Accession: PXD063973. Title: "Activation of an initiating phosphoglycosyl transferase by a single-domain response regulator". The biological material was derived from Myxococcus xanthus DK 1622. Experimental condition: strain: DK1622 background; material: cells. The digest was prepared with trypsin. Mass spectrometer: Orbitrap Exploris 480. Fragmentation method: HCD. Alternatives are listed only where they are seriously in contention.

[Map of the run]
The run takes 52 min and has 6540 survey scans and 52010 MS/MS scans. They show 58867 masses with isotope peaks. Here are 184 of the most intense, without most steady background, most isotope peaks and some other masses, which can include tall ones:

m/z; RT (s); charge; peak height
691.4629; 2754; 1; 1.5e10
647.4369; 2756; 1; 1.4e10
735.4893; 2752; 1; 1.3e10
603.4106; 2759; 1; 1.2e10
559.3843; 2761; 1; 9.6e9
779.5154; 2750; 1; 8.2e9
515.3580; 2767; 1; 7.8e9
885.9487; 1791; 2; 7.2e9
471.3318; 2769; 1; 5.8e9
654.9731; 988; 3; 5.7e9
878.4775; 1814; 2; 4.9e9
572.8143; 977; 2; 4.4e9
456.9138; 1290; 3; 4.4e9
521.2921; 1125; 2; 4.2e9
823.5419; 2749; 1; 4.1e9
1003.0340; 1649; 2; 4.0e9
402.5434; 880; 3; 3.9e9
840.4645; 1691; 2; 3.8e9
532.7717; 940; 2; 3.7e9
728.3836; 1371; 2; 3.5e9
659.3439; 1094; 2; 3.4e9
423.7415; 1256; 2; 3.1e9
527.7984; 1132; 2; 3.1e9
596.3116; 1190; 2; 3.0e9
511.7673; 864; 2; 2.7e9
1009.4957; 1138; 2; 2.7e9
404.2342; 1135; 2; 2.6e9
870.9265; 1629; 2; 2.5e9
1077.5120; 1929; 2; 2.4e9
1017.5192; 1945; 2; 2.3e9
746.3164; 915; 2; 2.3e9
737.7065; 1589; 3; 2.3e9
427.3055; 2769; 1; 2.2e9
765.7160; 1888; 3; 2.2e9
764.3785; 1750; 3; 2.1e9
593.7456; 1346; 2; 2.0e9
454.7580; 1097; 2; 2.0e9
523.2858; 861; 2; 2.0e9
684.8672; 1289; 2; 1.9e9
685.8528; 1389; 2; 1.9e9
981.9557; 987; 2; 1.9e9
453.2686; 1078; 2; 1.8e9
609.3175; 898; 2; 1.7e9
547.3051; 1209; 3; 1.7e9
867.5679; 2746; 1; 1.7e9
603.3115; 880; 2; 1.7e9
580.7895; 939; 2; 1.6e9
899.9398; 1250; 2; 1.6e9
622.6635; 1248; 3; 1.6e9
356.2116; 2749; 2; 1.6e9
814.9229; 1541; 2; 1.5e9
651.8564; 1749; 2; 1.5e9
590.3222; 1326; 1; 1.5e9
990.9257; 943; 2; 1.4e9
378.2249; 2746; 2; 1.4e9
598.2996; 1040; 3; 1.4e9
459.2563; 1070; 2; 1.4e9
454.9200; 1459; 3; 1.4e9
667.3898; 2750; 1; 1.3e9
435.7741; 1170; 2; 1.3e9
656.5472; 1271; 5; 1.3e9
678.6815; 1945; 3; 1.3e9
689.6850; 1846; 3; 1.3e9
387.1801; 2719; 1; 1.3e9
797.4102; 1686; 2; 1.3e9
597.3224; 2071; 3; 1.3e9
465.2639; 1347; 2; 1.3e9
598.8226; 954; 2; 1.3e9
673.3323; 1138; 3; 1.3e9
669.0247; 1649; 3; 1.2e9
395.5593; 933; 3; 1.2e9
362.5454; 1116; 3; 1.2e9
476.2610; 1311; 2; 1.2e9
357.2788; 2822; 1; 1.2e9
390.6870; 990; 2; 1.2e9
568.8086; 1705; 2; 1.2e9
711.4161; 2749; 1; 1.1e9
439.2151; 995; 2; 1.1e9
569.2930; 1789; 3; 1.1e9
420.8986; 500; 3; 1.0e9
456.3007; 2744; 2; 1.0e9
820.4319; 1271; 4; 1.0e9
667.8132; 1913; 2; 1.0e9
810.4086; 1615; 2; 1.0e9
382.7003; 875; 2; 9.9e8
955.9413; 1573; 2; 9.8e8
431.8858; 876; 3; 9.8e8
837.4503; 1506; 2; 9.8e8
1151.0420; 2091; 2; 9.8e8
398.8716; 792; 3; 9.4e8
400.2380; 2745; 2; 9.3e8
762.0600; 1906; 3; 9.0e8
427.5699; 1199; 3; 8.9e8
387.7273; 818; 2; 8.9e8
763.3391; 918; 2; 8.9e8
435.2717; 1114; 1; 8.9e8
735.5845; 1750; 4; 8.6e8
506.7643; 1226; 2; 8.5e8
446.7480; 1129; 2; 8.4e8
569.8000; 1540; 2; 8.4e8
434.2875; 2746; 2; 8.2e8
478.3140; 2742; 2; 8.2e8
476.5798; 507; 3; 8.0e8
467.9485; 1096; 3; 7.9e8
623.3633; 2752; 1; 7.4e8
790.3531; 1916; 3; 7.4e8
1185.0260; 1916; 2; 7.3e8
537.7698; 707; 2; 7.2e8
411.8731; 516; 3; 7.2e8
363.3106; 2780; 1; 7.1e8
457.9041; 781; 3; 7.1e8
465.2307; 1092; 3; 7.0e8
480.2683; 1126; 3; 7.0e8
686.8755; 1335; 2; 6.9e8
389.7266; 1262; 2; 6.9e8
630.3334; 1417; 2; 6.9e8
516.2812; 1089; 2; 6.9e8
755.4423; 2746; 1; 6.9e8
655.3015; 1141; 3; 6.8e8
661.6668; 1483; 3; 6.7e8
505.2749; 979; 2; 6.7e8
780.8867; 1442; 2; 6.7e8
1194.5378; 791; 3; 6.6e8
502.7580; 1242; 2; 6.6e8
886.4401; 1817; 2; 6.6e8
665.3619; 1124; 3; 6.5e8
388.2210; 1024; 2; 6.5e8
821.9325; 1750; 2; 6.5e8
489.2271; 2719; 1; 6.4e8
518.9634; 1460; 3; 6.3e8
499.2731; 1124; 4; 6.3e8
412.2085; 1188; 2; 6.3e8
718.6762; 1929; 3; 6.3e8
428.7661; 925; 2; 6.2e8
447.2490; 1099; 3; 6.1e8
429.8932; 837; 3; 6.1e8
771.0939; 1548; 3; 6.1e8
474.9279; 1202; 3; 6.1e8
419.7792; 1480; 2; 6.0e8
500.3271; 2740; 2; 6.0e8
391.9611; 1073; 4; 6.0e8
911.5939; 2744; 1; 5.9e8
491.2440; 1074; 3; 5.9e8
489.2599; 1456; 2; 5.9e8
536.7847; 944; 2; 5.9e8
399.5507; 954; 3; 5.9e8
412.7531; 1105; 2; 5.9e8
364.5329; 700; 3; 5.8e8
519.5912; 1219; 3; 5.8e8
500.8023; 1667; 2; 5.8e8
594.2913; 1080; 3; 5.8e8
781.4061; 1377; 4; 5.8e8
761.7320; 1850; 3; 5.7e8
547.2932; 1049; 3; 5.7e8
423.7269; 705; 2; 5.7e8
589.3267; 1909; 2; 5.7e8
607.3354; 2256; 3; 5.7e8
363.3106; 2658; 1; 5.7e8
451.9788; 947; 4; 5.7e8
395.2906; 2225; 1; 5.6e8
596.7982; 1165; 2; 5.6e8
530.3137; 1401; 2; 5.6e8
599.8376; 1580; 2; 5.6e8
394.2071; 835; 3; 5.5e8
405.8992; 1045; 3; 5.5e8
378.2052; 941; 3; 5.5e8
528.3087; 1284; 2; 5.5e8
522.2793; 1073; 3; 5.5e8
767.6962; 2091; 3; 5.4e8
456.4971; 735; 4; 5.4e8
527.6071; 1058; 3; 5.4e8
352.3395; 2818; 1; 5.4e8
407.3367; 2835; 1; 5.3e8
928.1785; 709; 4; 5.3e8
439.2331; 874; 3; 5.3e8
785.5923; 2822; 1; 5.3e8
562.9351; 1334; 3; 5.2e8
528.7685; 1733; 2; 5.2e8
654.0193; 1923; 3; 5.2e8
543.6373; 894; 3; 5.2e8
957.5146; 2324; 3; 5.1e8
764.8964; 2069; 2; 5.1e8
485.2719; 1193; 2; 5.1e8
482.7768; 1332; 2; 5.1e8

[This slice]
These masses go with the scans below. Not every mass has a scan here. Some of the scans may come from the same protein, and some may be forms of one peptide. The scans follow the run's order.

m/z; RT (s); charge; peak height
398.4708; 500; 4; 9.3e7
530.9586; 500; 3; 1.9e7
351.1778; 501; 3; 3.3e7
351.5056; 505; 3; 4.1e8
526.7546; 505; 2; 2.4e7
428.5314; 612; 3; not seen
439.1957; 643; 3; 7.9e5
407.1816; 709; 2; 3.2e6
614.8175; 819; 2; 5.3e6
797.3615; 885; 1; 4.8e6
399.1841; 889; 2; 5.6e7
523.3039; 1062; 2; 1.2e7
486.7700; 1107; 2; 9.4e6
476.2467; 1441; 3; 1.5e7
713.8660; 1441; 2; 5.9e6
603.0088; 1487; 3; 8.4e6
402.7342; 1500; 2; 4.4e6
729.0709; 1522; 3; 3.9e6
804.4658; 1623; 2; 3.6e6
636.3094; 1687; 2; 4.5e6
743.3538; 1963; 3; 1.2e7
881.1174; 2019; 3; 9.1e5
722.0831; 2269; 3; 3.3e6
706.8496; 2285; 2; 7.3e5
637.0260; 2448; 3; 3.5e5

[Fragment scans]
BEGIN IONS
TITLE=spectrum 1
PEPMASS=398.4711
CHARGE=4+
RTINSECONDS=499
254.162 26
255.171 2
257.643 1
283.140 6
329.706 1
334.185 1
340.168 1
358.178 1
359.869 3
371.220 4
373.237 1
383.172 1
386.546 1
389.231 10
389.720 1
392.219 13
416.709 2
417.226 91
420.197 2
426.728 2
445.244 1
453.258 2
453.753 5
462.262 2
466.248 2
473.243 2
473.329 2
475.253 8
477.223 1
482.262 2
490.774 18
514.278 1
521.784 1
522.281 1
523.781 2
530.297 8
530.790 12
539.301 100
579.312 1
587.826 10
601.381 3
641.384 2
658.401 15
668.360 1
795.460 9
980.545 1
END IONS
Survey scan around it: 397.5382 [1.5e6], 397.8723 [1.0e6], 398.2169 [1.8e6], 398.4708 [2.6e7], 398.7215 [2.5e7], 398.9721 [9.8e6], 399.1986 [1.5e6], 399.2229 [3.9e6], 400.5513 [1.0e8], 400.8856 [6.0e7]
Peak labels: 601.381 = y5; 658.401 = y6; 329.706 = y6++; 795.460 = y7; 462.262 = y8++; 980.545 = y9; 490.774 = y9++; 539.301 = y10++; 359.869 = y10+++; 587.826 = y11++; 392.219 = y11+++; 254.162 = b2; 417.226 = b3; 514.278 = b4; 257.643 = b4++; 668.360 = b6; 482.262 = b13+++; 389.720 = y7-NH3++; 453.753 = y8-NH3++; 530.790 = y10-NH3++; 579.312 = y11-NH3++; 389.231 = a3; 283.140 = int PGQ; 358.178 = int PYP; 420.197 = int PGQH; 477.223 = int PGQHG
Possible identities:
- RPYPPGQHGQGR(me)VK, 75%
- RPYPPGQHGQGRVK(me), 10%

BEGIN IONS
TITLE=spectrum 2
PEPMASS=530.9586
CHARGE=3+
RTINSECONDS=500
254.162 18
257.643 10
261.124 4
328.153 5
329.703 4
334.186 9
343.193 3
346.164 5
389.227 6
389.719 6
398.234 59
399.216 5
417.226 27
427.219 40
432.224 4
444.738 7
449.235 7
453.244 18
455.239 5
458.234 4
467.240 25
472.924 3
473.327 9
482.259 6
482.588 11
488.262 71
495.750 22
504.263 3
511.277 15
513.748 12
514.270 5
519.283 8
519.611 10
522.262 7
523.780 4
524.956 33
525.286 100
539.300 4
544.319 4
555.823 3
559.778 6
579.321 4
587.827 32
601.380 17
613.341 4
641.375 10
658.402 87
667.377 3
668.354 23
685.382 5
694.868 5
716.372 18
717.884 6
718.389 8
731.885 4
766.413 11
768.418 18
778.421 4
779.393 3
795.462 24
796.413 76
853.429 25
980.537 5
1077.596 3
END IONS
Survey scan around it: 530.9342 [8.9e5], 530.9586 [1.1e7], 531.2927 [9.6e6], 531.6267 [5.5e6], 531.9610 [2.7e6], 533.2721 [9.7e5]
Peak labels: 601.380 = y5; 658.402 = y6; 329.703 = y6++; 795.462 = y7; 398.234 = y7++; 980.537 = y9; 1077.596 = y10; 539.300 = y10++; 587.827 = y11++; 717.884 = y13++; 254.162 = b2; 417.226 = b3; 257.643 = b4++; 668.354 = b6; 796.413 = b7; 467.240 = b8++; 495.750 = b9++; 559.778 = b10++; 641.375 = y6-NH3; 389.719 = y7-NH3++; 482.259 = y9-NH3++; 399.216 = b3-H2O; 779.393 = b7-NH3; 458.234 = b8-H2O++; 389.227 = a3; 768.418 = a7; 524.956 = parent-H2O+++; 525.286 = parent-NH3+++; 261.124 = int PY; 718.389 = y13++ iso1
Possible identities:
- RPYPPGQHGQGR(me)VK, 75%
- RPYPPGQHGQGRVK(me), 10%

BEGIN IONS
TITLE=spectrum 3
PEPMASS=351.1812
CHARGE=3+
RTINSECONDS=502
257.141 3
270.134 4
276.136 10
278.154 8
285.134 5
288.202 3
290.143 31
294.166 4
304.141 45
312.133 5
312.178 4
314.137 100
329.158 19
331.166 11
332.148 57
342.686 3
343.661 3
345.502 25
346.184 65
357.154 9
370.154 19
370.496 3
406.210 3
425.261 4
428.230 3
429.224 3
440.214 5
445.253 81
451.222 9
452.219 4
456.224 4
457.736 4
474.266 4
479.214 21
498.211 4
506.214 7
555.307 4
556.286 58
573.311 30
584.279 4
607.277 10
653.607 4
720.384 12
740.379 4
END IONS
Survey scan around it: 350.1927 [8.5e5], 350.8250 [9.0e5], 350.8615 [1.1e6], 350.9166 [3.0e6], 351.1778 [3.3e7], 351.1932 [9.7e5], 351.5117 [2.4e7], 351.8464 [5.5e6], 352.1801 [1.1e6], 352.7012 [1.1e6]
Peak labels: 346.184 = y3; 445.253 = y4; 573.311 = y5; 720.384 = y6; 429.224 = y7++; 457.736 = y8++; 332.148 = b3; 479.214 = b4; 607.277 = b5; 304.141 = b5++; 329.158 = y3-NH3; 428.230 = y4-NH3; 556.286 = y5-NH3; 314.137 = b3-H2O; 451.222 = a4; 345.502 = parent-NH3+++; 257.141 = int HF-CO; 276.136 = int FQ; 285.134 = int HF
Possible identities:
- HGHFQVNGR, 90%

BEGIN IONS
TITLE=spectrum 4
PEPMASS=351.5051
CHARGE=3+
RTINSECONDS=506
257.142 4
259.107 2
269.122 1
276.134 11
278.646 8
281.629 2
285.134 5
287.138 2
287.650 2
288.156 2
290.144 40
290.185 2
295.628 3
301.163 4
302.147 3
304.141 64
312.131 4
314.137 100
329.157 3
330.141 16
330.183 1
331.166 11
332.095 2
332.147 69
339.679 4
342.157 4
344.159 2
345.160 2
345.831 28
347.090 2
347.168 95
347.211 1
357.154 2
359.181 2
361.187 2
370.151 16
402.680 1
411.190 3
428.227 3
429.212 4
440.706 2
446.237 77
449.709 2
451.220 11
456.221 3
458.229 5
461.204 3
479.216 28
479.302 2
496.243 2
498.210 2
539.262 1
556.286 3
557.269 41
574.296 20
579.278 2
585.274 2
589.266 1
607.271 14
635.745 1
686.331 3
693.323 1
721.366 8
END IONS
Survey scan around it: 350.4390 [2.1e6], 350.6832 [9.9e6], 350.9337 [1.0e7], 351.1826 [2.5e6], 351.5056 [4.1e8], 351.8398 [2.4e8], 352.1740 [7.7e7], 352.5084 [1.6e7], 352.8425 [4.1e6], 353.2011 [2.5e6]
Compared with scan 3, the neutral mass is about 0.97 Da heavier. The peaks in common include that scan's b3, b4, b5 and b5++. Shifted by that mass, divided by the ion's charge: scan 3's y5 to 574.296, y6 to 721.366, y8++ to 458.229.
Peak labels: 347.168 = y3; 446.237 = y4; 574.296 = y5; 287.650 = y5++; 721.366 = y6; 361.187 = y6++; 458.229 = y8++; 332.147 = b3; 479.216 = b4; 607.271 = b5; 304.141 = b5++; 411.190 = b7++; 329.157 = y3-H2O; 330.141 = y3-NH3; 428.227 = y4-H2O; 429.212 = y4-NH3; 557.269 = y5-NH3; 449.709 = y8-NH3++; 314.137 = b3-H2O; 461.204 = b4-H2O; 589.266 = b5-H2O; 295.628 = b5-NH3++; 345.160 = b6-NH3++; 402.680 = b7-NH3++; 451.220 = a4; 579.278 = a5; 345.831 = parent-NH3+++; 257.142 = int HF-CO; 276.134 = int FQ; 285.134 = int HF; 342.157 = int GHF
Possible identities:
- HGHFQVN(deam)GR, 90%

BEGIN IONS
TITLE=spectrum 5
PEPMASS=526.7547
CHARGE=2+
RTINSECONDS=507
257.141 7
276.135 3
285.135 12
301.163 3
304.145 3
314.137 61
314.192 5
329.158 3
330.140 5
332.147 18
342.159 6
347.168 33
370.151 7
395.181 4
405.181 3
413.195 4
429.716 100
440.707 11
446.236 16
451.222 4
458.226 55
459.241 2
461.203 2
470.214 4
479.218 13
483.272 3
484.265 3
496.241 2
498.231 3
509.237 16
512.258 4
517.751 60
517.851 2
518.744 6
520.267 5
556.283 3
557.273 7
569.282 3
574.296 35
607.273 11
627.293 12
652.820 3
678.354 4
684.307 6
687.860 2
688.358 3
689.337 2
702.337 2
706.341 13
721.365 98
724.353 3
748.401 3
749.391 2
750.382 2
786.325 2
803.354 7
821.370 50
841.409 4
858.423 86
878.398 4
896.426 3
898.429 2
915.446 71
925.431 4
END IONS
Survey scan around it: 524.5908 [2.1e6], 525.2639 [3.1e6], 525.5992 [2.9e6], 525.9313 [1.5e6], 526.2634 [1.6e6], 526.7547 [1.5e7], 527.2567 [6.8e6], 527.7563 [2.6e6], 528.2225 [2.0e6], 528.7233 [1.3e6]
Same neutral mass as scan 4, at another charge and at about the same time. Recurring here: scan 4's b4, b5, b5++, y3, y4, y5, y6 and y8++.
Peak labels: 347.168 = y3; 446.236 = y4; 574.296 = y5; 721.365 = y6; 858.423 = y7; 429.716 = y7++; 915.446 = y8; 458.226 = y8++; 332.147 = b3; 479.218 = b4; 607.273 = b5; 304.145 = b5++; 706.341 = b6; 821.370 = b7; 878.398 = b8; 329.158 = y3-H2O; 330.140 = y3-NH3; 557.273 = y5-NH3; 314.137 = b3-H2O; 461.203 = b4-H2O; 803.354 = b7-H2O; 451.222 = a4; 517.751 = parent-H2O++; 257.141 = int HF-CO; 276.135 = int FQ; 285.135 = int HF; 342.159 = int GHF; 413.195 = int HFQ; 470.214 = int GHFQ
Possible identities:
- HGHFQVN(deam)GR, 99%

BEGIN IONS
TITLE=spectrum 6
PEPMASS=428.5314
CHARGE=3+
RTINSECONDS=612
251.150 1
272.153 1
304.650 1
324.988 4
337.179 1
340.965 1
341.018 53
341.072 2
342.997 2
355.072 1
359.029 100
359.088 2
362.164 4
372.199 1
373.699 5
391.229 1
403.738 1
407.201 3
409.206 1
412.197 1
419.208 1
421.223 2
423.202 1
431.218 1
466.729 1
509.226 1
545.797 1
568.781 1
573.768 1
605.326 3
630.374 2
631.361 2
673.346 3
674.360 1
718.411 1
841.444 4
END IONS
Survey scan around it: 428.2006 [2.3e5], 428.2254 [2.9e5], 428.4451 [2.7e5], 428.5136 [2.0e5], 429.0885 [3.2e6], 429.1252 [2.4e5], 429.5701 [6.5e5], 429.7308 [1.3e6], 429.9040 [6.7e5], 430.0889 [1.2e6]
Peak labels: 373.699 = y6++; 431.218 = y7++; 466.729 = y8++; 568.781 = y10++; 407.201 = parent-CH4SO+++
Possible identities:
- M(ox)GFADTRNEAR, 90%

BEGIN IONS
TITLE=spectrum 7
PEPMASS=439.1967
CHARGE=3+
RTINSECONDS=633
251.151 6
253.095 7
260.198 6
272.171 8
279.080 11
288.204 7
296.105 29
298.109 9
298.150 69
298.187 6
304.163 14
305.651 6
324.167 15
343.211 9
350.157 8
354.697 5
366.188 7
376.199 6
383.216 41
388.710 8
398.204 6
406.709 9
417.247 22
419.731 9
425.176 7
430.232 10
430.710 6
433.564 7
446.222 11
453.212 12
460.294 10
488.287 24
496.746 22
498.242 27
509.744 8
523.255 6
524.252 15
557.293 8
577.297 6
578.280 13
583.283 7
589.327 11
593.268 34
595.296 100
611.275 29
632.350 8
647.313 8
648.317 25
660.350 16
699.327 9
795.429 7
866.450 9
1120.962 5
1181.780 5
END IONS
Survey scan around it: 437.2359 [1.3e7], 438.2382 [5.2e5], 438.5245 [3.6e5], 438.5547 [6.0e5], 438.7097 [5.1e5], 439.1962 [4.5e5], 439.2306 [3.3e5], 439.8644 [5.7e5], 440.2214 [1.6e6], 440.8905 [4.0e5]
Peak labels: 304.163 = y2; 417.247 = y3; 488.287 = y4; 648.317 = y5; 388.710 = y6++; 446.222 = y7++; 496.746 = y8++; 578.280 = y9++; 296.105 = a2
Possible identities:
- C(cam)YTDKC(cam)AIER, 99%

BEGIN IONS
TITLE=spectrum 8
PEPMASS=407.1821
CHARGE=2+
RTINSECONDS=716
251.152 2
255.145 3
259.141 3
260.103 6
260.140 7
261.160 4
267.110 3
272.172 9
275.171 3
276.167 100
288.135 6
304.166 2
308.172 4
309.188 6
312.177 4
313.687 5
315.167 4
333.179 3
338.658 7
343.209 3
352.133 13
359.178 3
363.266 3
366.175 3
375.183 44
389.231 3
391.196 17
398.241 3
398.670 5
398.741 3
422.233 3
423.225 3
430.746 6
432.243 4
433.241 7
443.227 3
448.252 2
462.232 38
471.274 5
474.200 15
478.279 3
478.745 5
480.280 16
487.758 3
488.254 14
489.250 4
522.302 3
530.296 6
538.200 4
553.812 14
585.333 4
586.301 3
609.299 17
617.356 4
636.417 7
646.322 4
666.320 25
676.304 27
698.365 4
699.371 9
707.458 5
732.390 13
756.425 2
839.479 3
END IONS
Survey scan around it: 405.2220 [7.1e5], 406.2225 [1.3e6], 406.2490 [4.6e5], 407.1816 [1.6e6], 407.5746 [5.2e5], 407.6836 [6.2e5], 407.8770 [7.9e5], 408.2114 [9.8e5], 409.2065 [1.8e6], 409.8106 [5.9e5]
Peak labels: 276.167 = y2; 391.196 = y3; 462.232 = y4; 609.299 = y5; 666.320 = y6; 352.133 = b3; 538.200 = b5; 259.141 = y2-NH3; 288.135 = b3-CH4SO; 474.200 = b5-CH4SO; 375.183 = parent-CH4SO++; 398.670 = parent-NH3++
Possible identities:
- M(ox)GFADTR, 99%

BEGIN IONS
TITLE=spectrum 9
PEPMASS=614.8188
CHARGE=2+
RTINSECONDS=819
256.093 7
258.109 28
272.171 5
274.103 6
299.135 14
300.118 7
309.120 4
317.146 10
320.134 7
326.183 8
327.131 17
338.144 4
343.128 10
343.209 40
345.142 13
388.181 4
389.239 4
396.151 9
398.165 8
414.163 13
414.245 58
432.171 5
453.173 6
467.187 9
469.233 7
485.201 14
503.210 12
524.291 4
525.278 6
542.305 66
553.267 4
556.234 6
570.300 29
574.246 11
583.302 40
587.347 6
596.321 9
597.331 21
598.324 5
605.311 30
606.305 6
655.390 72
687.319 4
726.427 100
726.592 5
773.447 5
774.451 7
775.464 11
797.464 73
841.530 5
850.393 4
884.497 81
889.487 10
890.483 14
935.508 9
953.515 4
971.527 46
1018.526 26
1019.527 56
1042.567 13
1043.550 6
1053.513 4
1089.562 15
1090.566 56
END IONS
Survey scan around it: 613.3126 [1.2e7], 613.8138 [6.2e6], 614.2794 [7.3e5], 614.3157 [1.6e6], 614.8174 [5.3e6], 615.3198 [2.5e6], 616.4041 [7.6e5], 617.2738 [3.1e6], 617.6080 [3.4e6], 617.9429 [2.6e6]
Peak labels: 343.209 = y3; 414.245 = y4; 542.305 = y5; 655.390 = y6; 726.427 = y7; 797.464 = y8; 884.497 = y9; 971.527 = y10; 1042.567 = y11; 258.109 = b3; 345.142 = b4; 432.171 = b5; 503.210 = b6; 574.246 = b7; 326.183 = y3-NH3; 525.278 = y5-NH3; 953.515 = y10-H2O; 570.300 = y12-H2O++; 327.131 = b4-H2O; 414.163 = b5-H2O; 485.201 = b6-H2O; 556.234 = b7-H2O; 317.146 = a4; 606.305 = parent-NH3++; 256.093 = int DAS-H2O; 274.103 = int DAS
Possible identities:
- ADASSAALQAPAR, 99%

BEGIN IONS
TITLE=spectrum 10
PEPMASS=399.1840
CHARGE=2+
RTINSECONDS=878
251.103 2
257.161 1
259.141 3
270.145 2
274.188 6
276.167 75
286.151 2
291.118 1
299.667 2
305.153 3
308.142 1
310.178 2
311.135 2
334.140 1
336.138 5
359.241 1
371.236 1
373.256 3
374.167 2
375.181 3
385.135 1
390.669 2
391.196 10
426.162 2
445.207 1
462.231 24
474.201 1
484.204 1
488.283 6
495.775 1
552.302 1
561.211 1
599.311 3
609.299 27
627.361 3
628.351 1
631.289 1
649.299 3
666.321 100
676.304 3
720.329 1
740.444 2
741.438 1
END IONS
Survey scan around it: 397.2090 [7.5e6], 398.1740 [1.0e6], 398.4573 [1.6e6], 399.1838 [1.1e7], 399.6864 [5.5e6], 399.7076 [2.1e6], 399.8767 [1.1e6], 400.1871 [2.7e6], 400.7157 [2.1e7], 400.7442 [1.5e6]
Against scan 8, this peptide measures about 16.00 Da lighter. The peaks in common include scan 8's y2, y3, y4, y5 and y6. Moved by the same mass: scan 8's b3 to 336.138.
Peak labels: 276.167 = y2; 391.196 = y3; 462.231 = y4; 609.299 = y5; 305.153 = y5++; 666.321 = y6; 336.138 = b3; 259.141 = y2-NH3; 374.167 = y3-NH3; 445.207 = y4-NH3; 649.299 = y6-NH3; 308.142 = a3; 390.669 = parent-NH3++; 334.140 = int FAD
Possible identities:
- MGFADTR, 99%

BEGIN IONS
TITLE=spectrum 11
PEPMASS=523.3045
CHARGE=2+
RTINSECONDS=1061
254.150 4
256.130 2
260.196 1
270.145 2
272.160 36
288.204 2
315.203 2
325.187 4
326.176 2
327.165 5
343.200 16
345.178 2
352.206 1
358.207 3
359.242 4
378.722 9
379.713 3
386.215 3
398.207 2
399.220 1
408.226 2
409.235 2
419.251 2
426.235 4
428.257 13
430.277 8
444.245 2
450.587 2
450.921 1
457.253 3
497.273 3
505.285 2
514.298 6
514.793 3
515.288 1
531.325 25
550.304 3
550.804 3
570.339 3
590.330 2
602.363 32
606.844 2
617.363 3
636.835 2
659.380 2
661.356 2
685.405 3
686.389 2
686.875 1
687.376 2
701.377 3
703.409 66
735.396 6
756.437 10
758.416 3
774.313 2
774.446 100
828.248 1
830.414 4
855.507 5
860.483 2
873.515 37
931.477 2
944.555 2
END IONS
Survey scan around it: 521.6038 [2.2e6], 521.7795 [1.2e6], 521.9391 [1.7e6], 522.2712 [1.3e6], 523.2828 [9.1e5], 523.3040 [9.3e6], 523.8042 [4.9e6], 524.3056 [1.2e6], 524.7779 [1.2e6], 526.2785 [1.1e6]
Peak labels: 288.204 = y2; 359.242 = y3; 430.277 = y4; 531.325 = y5; 602.363 = y6; 703.409 = y7; 352.206 = y7++; 774.446 = y8; 873.515 = y9; 944.555 = y10; 272.160 = b3; 343.200 = b4; 444.245 = b5; 515.288 = b6; 687.376 = b8; 685.405 = y7-H2O; 686.389 = y7-NH3; 756.437 = y8-H2O; 378.722 = y8-H2O++; 855.507 = y9-H2O; 428.257 = y9-H2O++; 254.150 = b3-H2O; 325.187 = b4-H2O; 426.235 = b5-H2O; 497.273 = b6-H2O; 315.203 = a4; 514.298 = parent-H2O++; 514.793 = parent-NH3++; 345.178 = int ATAT
Possible identities:
- TAVATATAALR, 99%

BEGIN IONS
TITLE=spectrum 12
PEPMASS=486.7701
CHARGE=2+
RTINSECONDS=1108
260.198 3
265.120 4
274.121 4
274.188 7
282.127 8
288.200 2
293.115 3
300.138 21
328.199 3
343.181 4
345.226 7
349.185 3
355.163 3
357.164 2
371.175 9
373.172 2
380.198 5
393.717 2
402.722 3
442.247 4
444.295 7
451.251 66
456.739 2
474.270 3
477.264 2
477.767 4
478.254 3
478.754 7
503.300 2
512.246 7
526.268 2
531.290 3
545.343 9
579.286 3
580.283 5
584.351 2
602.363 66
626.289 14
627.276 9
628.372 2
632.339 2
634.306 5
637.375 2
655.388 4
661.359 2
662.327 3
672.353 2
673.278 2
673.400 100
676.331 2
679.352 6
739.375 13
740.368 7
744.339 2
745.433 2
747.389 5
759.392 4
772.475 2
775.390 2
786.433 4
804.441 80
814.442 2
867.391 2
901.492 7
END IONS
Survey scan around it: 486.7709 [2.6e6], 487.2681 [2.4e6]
Peak labels: 345.226 = y3; 444.295 = y4; 545.343 = y5; 602.363 = y6; 673.400 = y7; 804.441 = y8; 402.722 = y8++; 901.492 = y9; 451.251 = y9++; 300.138 = b3; 371.175 = b4; 328.199 = y3-NH3; 584.351 = y6-H2O; 655.388 = y7-H2O; 786.433 = y8-H2O; 393.717 = y8-H2O++; 442.247 = y9-H2O++; 282.127 = b3-H2O; 343.181 = a4; 477.767 = parent-H2O++; 478.254 = parent-NH3++
Possible identities:
- APMAGTVLGR, 99%
Apparently also in the isolation window: SFINYSSR/2 at m/z 487.24, with 349.185 = y3; 512.246 = y4; 626.289 = y5; 739.375 = y6

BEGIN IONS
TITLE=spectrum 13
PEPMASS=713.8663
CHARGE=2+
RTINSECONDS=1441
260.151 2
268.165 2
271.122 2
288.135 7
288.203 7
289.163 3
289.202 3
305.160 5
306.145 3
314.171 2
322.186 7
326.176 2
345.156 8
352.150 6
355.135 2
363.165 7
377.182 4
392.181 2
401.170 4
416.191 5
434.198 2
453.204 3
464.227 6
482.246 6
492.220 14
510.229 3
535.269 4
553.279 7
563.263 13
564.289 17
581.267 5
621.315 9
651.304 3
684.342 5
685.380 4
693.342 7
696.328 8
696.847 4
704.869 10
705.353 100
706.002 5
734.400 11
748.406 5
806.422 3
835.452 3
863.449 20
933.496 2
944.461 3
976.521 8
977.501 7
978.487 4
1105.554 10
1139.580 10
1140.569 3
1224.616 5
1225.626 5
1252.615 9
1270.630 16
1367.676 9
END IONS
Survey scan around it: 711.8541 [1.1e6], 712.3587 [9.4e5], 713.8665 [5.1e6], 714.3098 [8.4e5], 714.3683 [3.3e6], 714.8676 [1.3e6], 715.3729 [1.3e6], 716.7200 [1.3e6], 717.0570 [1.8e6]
Peak labels: 322.186 = y2; 564.289 = y4; 693.342 = y5; 806.422 = y6; 976.521 = y8; 1139.580 = y9; 1270.630 = y10; 621.315 = b5; 734.400 = b6; 863.449 = b7; 977.501 = b8; 1105.554 = b9; 553.279 = b9++; 1252.615 = b10; 305.160 = y2-NH3; 271.122 = b2-NH3; 260.151 = a2; 835.452 = a7; 1224.616 = a10; 704.869 = parent-H2O++; 705.353 = parent-NH3++; 1225.626 = a10 iso1
Possible identities:
- RMYGLLENQFR, 99%

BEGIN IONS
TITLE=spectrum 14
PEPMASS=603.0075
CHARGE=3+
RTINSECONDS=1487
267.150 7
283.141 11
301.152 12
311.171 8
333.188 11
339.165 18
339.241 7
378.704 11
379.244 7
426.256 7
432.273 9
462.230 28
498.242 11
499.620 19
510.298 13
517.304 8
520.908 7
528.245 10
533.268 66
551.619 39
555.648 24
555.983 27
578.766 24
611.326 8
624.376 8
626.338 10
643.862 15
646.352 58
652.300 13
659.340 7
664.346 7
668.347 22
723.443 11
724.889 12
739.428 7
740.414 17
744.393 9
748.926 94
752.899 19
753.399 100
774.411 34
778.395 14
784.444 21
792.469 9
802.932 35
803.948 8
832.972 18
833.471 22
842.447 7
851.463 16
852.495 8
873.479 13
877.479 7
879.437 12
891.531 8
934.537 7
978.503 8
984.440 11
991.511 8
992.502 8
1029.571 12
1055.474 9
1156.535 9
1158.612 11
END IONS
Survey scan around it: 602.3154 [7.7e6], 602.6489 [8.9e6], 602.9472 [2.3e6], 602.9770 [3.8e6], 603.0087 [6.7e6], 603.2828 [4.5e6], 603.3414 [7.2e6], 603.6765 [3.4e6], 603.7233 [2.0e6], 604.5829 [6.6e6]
Peak labels: 333.188 = y3; 462.230 = y4; 533.268 = y5; 646.352 = y6; 774.411 = y7; 873.479 = y8; 1029.571 = y10; 1158.612 = y11; 643.862 = y12++; 748.926 = y14++; 784.444 = y15++; 832.972 = y16++; 555.648 = y16+++; 311.171 = b4; 934.537 = b10; 517.304 = b11++; 378.704 = y7-H2O++; 740.414 = y14-NH3++; 339.241 = int PLK; 624.376 = int PLKEGV; 555.983 = y16+++ iso1; 833.471 = y16++ iso1
Possible identities:
- AAPAPLKEGVVQLAEASR, 99%

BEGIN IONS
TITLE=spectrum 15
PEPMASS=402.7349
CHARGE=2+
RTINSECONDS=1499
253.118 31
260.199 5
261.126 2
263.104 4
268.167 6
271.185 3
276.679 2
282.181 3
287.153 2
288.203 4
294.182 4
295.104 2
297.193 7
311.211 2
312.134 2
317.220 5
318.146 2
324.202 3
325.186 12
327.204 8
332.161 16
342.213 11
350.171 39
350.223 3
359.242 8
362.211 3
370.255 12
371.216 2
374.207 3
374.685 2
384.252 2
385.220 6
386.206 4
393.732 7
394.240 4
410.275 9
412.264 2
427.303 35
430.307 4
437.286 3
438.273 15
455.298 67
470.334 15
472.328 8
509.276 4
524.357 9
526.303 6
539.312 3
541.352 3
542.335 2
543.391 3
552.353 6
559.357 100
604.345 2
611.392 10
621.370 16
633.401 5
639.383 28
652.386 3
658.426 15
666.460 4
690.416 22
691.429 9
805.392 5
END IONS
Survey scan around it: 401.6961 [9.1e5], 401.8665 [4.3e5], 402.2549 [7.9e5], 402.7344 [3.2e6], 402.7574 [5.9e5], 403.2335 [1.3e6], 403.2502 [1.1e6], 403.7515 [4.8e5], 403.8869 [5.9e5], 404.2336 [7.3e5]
Peak labels: 253.118 = y2; 350.171 = y3; 342.213 = b3; 455.298 = b4; 552.353 = b5; 276.679 = b5++; 639.383 = b6; 332.161 = y3-H2O; 324.202 = b3-H2O; 325.186 = b3-NH3; 437.286 = b4-H2O; 438.273 = b4-NH3; 268.167 = b5-NH3++; 621.370 = b6-H2O; 427.303 = a4; 524.357 = a5; 611.392 = a6; 393.732 = parent-H2O++; 327.204 = int VNI
Possible identities:
- KVNIPSF, 90%

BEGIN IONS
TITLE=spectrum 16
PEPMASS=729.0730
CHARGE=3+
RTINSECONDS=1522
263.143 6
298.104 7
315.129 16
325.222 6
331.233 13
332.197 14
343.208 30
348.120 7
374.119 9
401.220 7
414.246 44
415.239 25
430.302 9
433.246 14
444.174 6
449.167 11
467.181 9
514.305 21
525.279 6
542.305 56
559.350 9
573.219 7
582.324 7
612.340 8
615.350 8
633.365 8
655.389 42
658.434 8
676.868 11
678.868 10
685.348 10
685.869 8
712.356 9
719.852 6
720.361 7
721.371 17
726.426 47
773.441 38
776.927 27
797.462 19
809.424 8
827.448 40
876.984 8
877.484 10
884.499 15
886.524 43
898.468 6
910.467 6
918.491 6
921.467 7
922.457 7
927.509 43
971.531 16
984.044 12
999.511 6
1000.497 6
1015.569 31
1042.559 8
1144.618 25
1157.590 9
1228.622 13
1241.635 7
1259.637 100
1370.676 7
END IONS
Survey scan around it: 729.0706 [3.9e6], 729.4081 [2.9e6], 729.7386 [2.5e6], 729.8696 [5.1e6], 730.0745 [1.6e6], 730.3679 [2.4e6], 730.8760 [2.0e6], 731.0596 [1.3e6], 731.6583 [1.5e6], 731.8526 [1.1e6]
Against scan 9, this peptide measures about 956.57 Da heavier. The peaks in common include scan 9's y4, y5, y6, y7, y8, y9, y10 and y11.
Peak labels: 343.208 = y3; 414.246 = y4; 542.305 = y5; 655.389 = y6; 726.426 = y7; 797.462 = y8; 884.499 = y9; 971.531 = y10; 1042.559 = y11; 1157.590 = y12; 1228.622 = y13; 678.868 = y14++; 776.927 = y16++; 827.448 = y17++; 876.984 = y18++; 927.509 = y19++; 984.044 = y20++; 332.197 = b3; 433.246 = b4; 633.365 = b6; 525.279 = y5-NH3; 263.143 = y5-NH3++; 918.491 = y19-H2O++; 415.239 = b4-H2O; 514.305 = b5-H2O; 615.350 = b6-H2O; 685.869 = b14-H2O++; 877.484 = b18-H2O++; 325.222 = int PVK; 582.324 = int PVKADA
Possible identities:
- AFITVTPVKADASSAALQAPAR, 99%
Apparently also in the isolation window: AQDEEIDVEVALK/2 at m/z 729.87, with 315.129 = b3; 331.233 = y3; 430.302 = y4; 444.174 = b4; 573.219 = b5; 773.441 = y7; 886.524 = y8; 1015.569 = y9; 1144.618 = y10; 1259.637 = y11

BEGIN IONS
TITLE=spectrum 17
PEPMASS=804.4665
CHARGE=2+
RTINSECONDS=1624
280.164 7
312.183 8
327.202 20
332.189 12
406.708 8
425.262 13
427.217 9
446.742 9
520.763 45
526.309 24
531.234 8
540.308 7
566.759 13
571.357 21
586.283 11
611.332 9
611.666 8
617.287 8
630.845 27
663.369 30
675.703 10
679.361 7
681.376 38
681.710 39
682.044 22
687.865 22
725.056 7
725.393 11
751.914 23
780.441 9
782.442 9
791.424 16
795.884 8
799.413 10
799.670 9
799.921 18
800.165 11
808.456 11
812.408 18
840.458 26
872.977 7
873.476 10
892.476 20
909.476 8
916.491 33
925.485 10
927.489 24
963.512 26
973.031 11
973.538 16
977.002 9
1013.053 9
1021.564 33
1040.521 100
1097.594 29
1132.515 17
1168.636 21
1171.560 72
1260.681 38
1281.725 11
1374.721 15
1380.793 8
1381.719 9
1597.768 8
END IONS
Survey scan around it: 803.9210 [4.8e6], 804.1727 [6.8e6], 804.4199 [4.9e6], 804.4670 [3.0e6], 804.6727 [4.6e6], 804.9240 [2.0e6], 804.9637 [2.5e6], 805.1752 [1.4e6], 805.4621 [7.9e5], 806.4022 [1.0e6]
Peak labels: 571.357 = y5; 840.458 = y8; 927.489 = y9; 1097.594 = y11; 1168.636 = y12; 1281.725 = y13; 1380.793 = y14; 327.202 = b3; 725.393 = y7-H2O; 909.476 = y9-H2O
Possible identities:
- VQVIAGLSPGDPVVTR, 90%

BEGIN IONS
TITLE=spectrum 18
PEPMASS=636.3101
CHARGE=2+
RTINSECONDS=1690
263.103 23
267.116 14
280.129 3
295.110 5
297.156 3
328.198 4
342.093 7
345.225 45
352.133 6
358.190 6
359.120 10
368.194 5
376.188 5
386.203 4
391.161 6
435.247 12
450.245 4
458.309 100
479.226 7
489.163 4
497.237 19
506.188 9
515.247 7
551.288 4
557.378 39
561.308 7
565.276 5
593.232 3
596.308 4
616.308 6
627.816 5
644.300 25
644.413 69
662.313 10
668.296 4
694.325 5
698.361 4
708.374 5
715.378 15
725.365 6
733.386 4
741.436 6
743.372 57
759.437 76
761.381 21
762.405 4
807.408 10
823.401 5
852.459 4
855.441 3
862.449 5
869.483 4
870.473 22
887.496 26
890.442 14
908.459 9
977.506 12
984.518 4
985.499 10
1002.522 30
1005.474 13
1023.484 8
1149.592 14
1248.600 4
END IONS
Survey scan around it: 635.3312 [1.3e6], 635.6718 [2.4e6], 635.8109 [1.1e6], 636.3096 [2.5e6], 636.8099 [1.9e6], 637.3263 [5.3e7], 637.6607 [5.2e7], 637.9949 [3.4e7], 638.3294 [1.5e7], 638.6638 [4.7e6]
Peak labels: 450.245 = y3; 565.276 = y4; 694.325 = y5; 807.408 = y6; 977.506 = y8; 295.110 = b2; 352.133 = b3; 267.116 = a2
Possible identities:
- MYGLLEN(deam)QFR, 60%

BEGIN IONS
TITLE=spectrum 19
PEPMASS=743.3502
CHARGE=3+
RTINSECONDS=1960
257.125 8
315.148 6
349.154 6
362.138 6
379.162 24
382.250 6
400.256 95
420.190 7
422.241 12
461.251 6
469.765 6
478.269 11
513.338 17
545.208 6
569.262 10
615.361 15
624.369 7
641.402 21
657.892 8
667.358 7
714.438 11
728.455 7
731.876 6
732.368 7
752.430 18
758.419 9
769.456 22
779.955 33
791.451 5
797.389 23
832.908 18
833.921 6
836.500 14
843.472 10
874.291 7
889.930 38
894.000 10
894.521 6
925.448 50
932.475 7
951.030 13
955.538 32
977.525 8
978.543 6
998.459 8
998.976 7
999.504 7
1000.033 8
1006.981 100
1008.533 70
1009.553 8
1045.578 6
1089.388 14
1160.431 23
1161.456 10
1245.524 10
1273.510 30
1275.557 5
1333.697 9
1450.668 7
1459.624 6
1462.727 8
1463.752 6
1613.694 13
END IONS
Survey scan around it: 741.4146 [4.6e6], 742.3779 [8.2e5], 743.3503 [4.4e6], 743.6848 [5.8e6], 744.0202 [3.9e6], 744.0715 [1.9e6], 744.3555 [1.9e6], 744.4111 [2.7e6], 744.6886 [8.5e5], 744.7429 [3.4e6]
Peak labels: none
Possible identities: none found

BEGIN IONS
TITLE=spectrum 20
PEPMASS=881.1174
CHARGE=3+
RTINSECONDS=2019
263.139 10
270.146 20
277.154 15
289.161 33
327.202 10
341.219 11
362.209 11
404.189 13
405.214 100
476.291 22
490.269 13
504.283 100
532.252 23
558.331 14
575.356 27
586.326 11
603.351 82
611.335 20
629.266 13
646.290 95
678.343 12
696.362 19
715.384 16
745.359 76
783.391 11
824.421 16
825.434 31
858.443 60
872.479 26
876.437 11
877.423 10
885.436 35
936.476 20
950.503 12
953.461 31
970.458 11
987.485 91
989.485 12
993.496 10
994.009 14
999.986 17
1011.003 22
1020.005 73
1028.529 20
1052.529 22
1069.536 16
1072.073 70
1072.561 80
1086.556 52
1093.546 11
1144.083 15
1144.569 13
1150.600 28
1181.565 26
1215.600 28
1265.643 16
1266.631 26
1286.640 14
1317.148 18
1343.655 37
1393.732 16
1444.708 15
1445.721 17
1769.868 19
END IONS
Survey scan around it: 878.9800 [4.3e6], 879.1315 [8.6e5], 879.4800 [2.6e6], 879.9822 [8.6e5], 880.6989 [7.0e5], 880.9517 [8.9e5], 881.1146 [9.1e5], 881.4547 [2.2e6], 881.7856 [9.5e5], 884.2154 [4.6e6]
Peak labels: 289.161 = y2; 404.189 = y3; 532.252 = y4; 646.290 = y5; 745.359 = y6; 858.443 = y7; 987.485 = y8; 1086.556 = y9; 1215.600 = y10; 1286.640 = y11; 1343.655 = y12; 1444.708 = y13; 1769.868 = y16; 885.436 = y16++; 1020.005 = y19++; 1069.536 = y20++; 277.154 = b2; 405.214 = b3; 504.283 = b4; 603.351 = b5; 629.266 = y5-NH3; 970.458 = y8-NH3; 876.437 = y16-H2O++; 1011.003 = y19-H2O++; 586.326 = b5-NH3; 476.291 = a4; 575.356 = a5; 270.146 = int PAT; 327.202 = int QVV; 341.219 = int LQV; 1445.721 = y13 iso1
Possible identities:
- YLQVVPATPDLTGAEVELVNQDNR, 99%

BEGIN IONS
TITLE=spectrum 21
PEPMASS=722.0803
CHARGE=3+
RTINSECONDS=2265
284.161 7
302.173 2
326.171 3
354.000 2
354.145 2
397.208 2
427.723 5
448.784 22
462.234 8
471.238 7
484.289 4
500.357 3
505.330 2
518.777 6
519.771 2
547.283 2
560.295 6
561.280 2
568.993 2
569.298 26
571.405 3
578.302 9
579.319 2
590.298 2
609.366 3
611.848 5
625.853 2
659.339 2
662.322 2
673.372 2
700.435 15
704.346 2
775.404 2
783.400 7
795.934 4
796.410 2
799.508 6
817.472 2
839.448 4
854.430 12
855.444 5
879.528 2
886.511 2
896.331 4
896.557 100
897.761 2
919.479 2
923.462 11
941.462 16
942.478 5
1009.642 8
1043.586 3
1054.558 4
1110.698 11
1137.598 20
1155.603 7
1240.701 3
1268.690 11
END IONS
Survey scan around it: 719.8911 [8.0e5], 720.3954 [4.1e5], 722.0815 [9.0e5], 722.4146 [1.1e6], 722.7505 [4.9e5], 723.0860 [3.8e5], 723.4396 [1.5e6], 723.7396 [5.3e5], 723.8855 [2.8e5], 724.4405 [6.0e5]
Peak labels: 500.357 = y4; 700.435 = y6; 799.508 = y7; 896.557 = y8; 448.784 = y8++; 1009.642 = y9; 505.330 = y9++; 1110.698 = y10; 484.289 = b4; 783.400 = b7; 854.430 = b8; 427.723 = b8++; 941.462 = b9; 471.238 = b9++; 1054.558 = b10; 1155.603 = b11; 578.302 = b11++; 1268.690 = b12; 879.528 = y8-NH3; 923.462 = b9-H2O; 462.234 = b9-H2O++; 518.777 = b10-H2O++; 1137.598 = b11-H2O; 569.298 = b11-H2O++; 284.161 = int SLT-H2O; 302.173 = int SLT; 326.171 = int PVE; 397.208 = int PVEA; 609.366 = int PVEAVL
Possible identities:
- VRIDSPDASLTLPVEAVLLR, 99%

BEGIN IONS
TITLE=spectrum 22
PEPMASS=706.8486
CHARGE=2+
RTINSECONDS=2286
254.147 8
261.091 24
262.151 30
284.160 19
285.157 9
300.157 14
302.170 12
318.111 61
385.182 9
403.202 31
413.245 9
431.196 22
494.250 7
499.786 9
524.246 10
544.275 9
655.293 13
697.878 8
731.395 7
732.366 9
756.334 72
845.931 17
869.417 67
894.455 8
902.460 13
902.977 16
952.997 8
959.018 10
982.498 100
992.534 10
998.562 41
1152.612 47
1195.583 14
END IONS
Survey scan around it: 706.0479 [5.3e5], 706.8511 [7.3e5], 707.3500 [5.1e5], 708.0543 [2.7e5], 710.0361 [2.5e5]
Peak labels: 262.151 = y2; 524.246 = y4; 655.293 = y5; 756.334 = y6; 869.417 = y7; 982.498 = y8; 1152.612 = y10; 261.091 = b2; 318.111 = b3; 431.196 = b4; 544.275 = b5; 403.202 = a4; 300.157 = int EGI
Possible identities:
- MEGILLTMFDSR, 99%

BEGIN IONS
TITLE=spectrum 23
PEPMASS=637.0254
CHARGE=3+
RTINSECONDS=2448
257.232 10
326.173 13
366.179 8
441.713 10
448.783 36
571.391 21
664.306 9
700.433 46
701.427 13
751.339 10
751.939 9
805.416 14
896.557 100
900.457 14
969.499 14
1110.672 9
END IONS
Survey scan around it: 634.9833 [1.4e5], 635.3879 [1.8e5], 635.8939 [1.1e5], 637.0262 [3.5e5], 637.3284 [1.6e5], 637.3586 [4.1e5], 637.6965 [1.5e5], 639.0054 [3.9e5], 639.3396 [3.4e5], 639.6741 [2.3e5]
Compared with scan 21, the neutral mass is about 255.16 Da lighter. Shared peaks include scan 21's y6, y8 and y8++.
Peak labels: 571.391 = y5; 700.433 = y6; 896.557 = y8; 448.783 = y8++; 1110.672 = y10; 326.173 = int PVE
Possible identities:
- IDSPDASLTLPVEAVLLR, 60%

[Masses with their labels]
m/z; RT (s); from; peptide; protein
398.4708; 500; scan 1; RPYPPGQHGQGR(me)VK (site uncertain); rpsD1
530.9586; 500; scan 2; RPYPPGQHGQGR(me)VK (site uncertain); rpsD1
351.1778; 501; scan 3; HGHFQVNGR; rpsD1
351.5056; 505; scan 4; HGHFQVN(deam)GR; rpsD1
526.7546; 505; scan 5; HGHFQVN(deam)GR; rpsD1
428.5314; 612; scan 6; M(ox)GFADTRNEAR; rpsD1
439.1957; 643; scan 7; C(cam)YTDKC(cam)AIER; rpsD1
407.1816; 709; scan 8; M(ox)GFADTR; rpsD1
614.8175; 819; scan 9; ADASSAALQAPAR; Cobalt-zinc-cadmium resistance protein (Q1CVN0)
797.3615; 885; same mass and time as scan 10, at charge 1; MGFADTR; rpsD1
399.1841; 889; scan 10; MGFADTR; rpsD1
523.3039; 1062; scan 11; TAVATATAALR; Cobalt-zinc-cadmium resistance protein (Q1CVN0)
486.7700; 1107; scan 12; APMAGTVLGR; Cobalt-zinc-cadmium resistance protein (Q1CVN0)
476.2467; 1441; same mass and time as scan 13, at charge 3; RMYGLLENQFR; rpsD1
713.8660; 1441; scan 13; RMYGLLENQFR; rpsD1
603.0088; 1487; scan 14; AAPAPLKEGVVQLAEASR; Cobalt-zinc-cadmium resistance protein (Q1CVN0)
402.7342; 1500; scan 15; KVNIPSF; rpsD1
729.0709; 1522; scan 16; AFITVTPVKADASSAALQAPAR; Cobalt-zinc-cadmium resistance protein (Q1CVN0)
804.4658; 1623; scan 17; VQVIAGLSPGDPVVTR; Cobalt-zinc-cadmium resistance protein (Q1CVN0)
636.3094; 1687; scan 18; MYGLLEN(deam)QFR (uncertain); rpsD1, if the peptide is right
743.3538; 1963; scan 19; not assigned; -
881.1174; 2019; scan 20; YLQVVPATPDLTGAEVELVNQDNR; parA
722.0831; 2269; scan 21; VRIDSPDASLTLPVEAVLLR; Cobalt-zinc-cadmium resistance protein (Q1CVN0)
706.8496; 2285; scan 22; MEGILLTMFDSR; parA
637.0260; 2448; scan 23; IDSPDASLTLPVEAVLLR (uncertain); Cobalt-zinc-cadmium resistance protein (Q1CVN0), if the peptide is right

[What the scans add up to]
- Scans 1, 2, 3, 4, 5, 6, 7, 8, 10, 13 and 15: 7 peptides of Small ribosomal subunit protein uS4A (rpsD1, Q1D749). These scans cover residues 26-49, 65-75, 107-117 and 122-137 of its 208 residues. Scan 18 may belong here too.
- Scans 9, 11, 12, 14, 16, 17 and 21: 7 peptides of Cobalt-zinc-cadmium resistance protein (MXAN_7438, Q1CVN0). These scans cover residues 29-68, 117-127, 186-195, 289-308 and 339-354 of its 367 residues. Scan 23 may belong here too.
- Scans 20 and 22: 2 peptides of Chromosome partitioning protein ParA (parA, Q1CVJ3). These scans cover residues 101-124 and 198-209 of its 283 residues.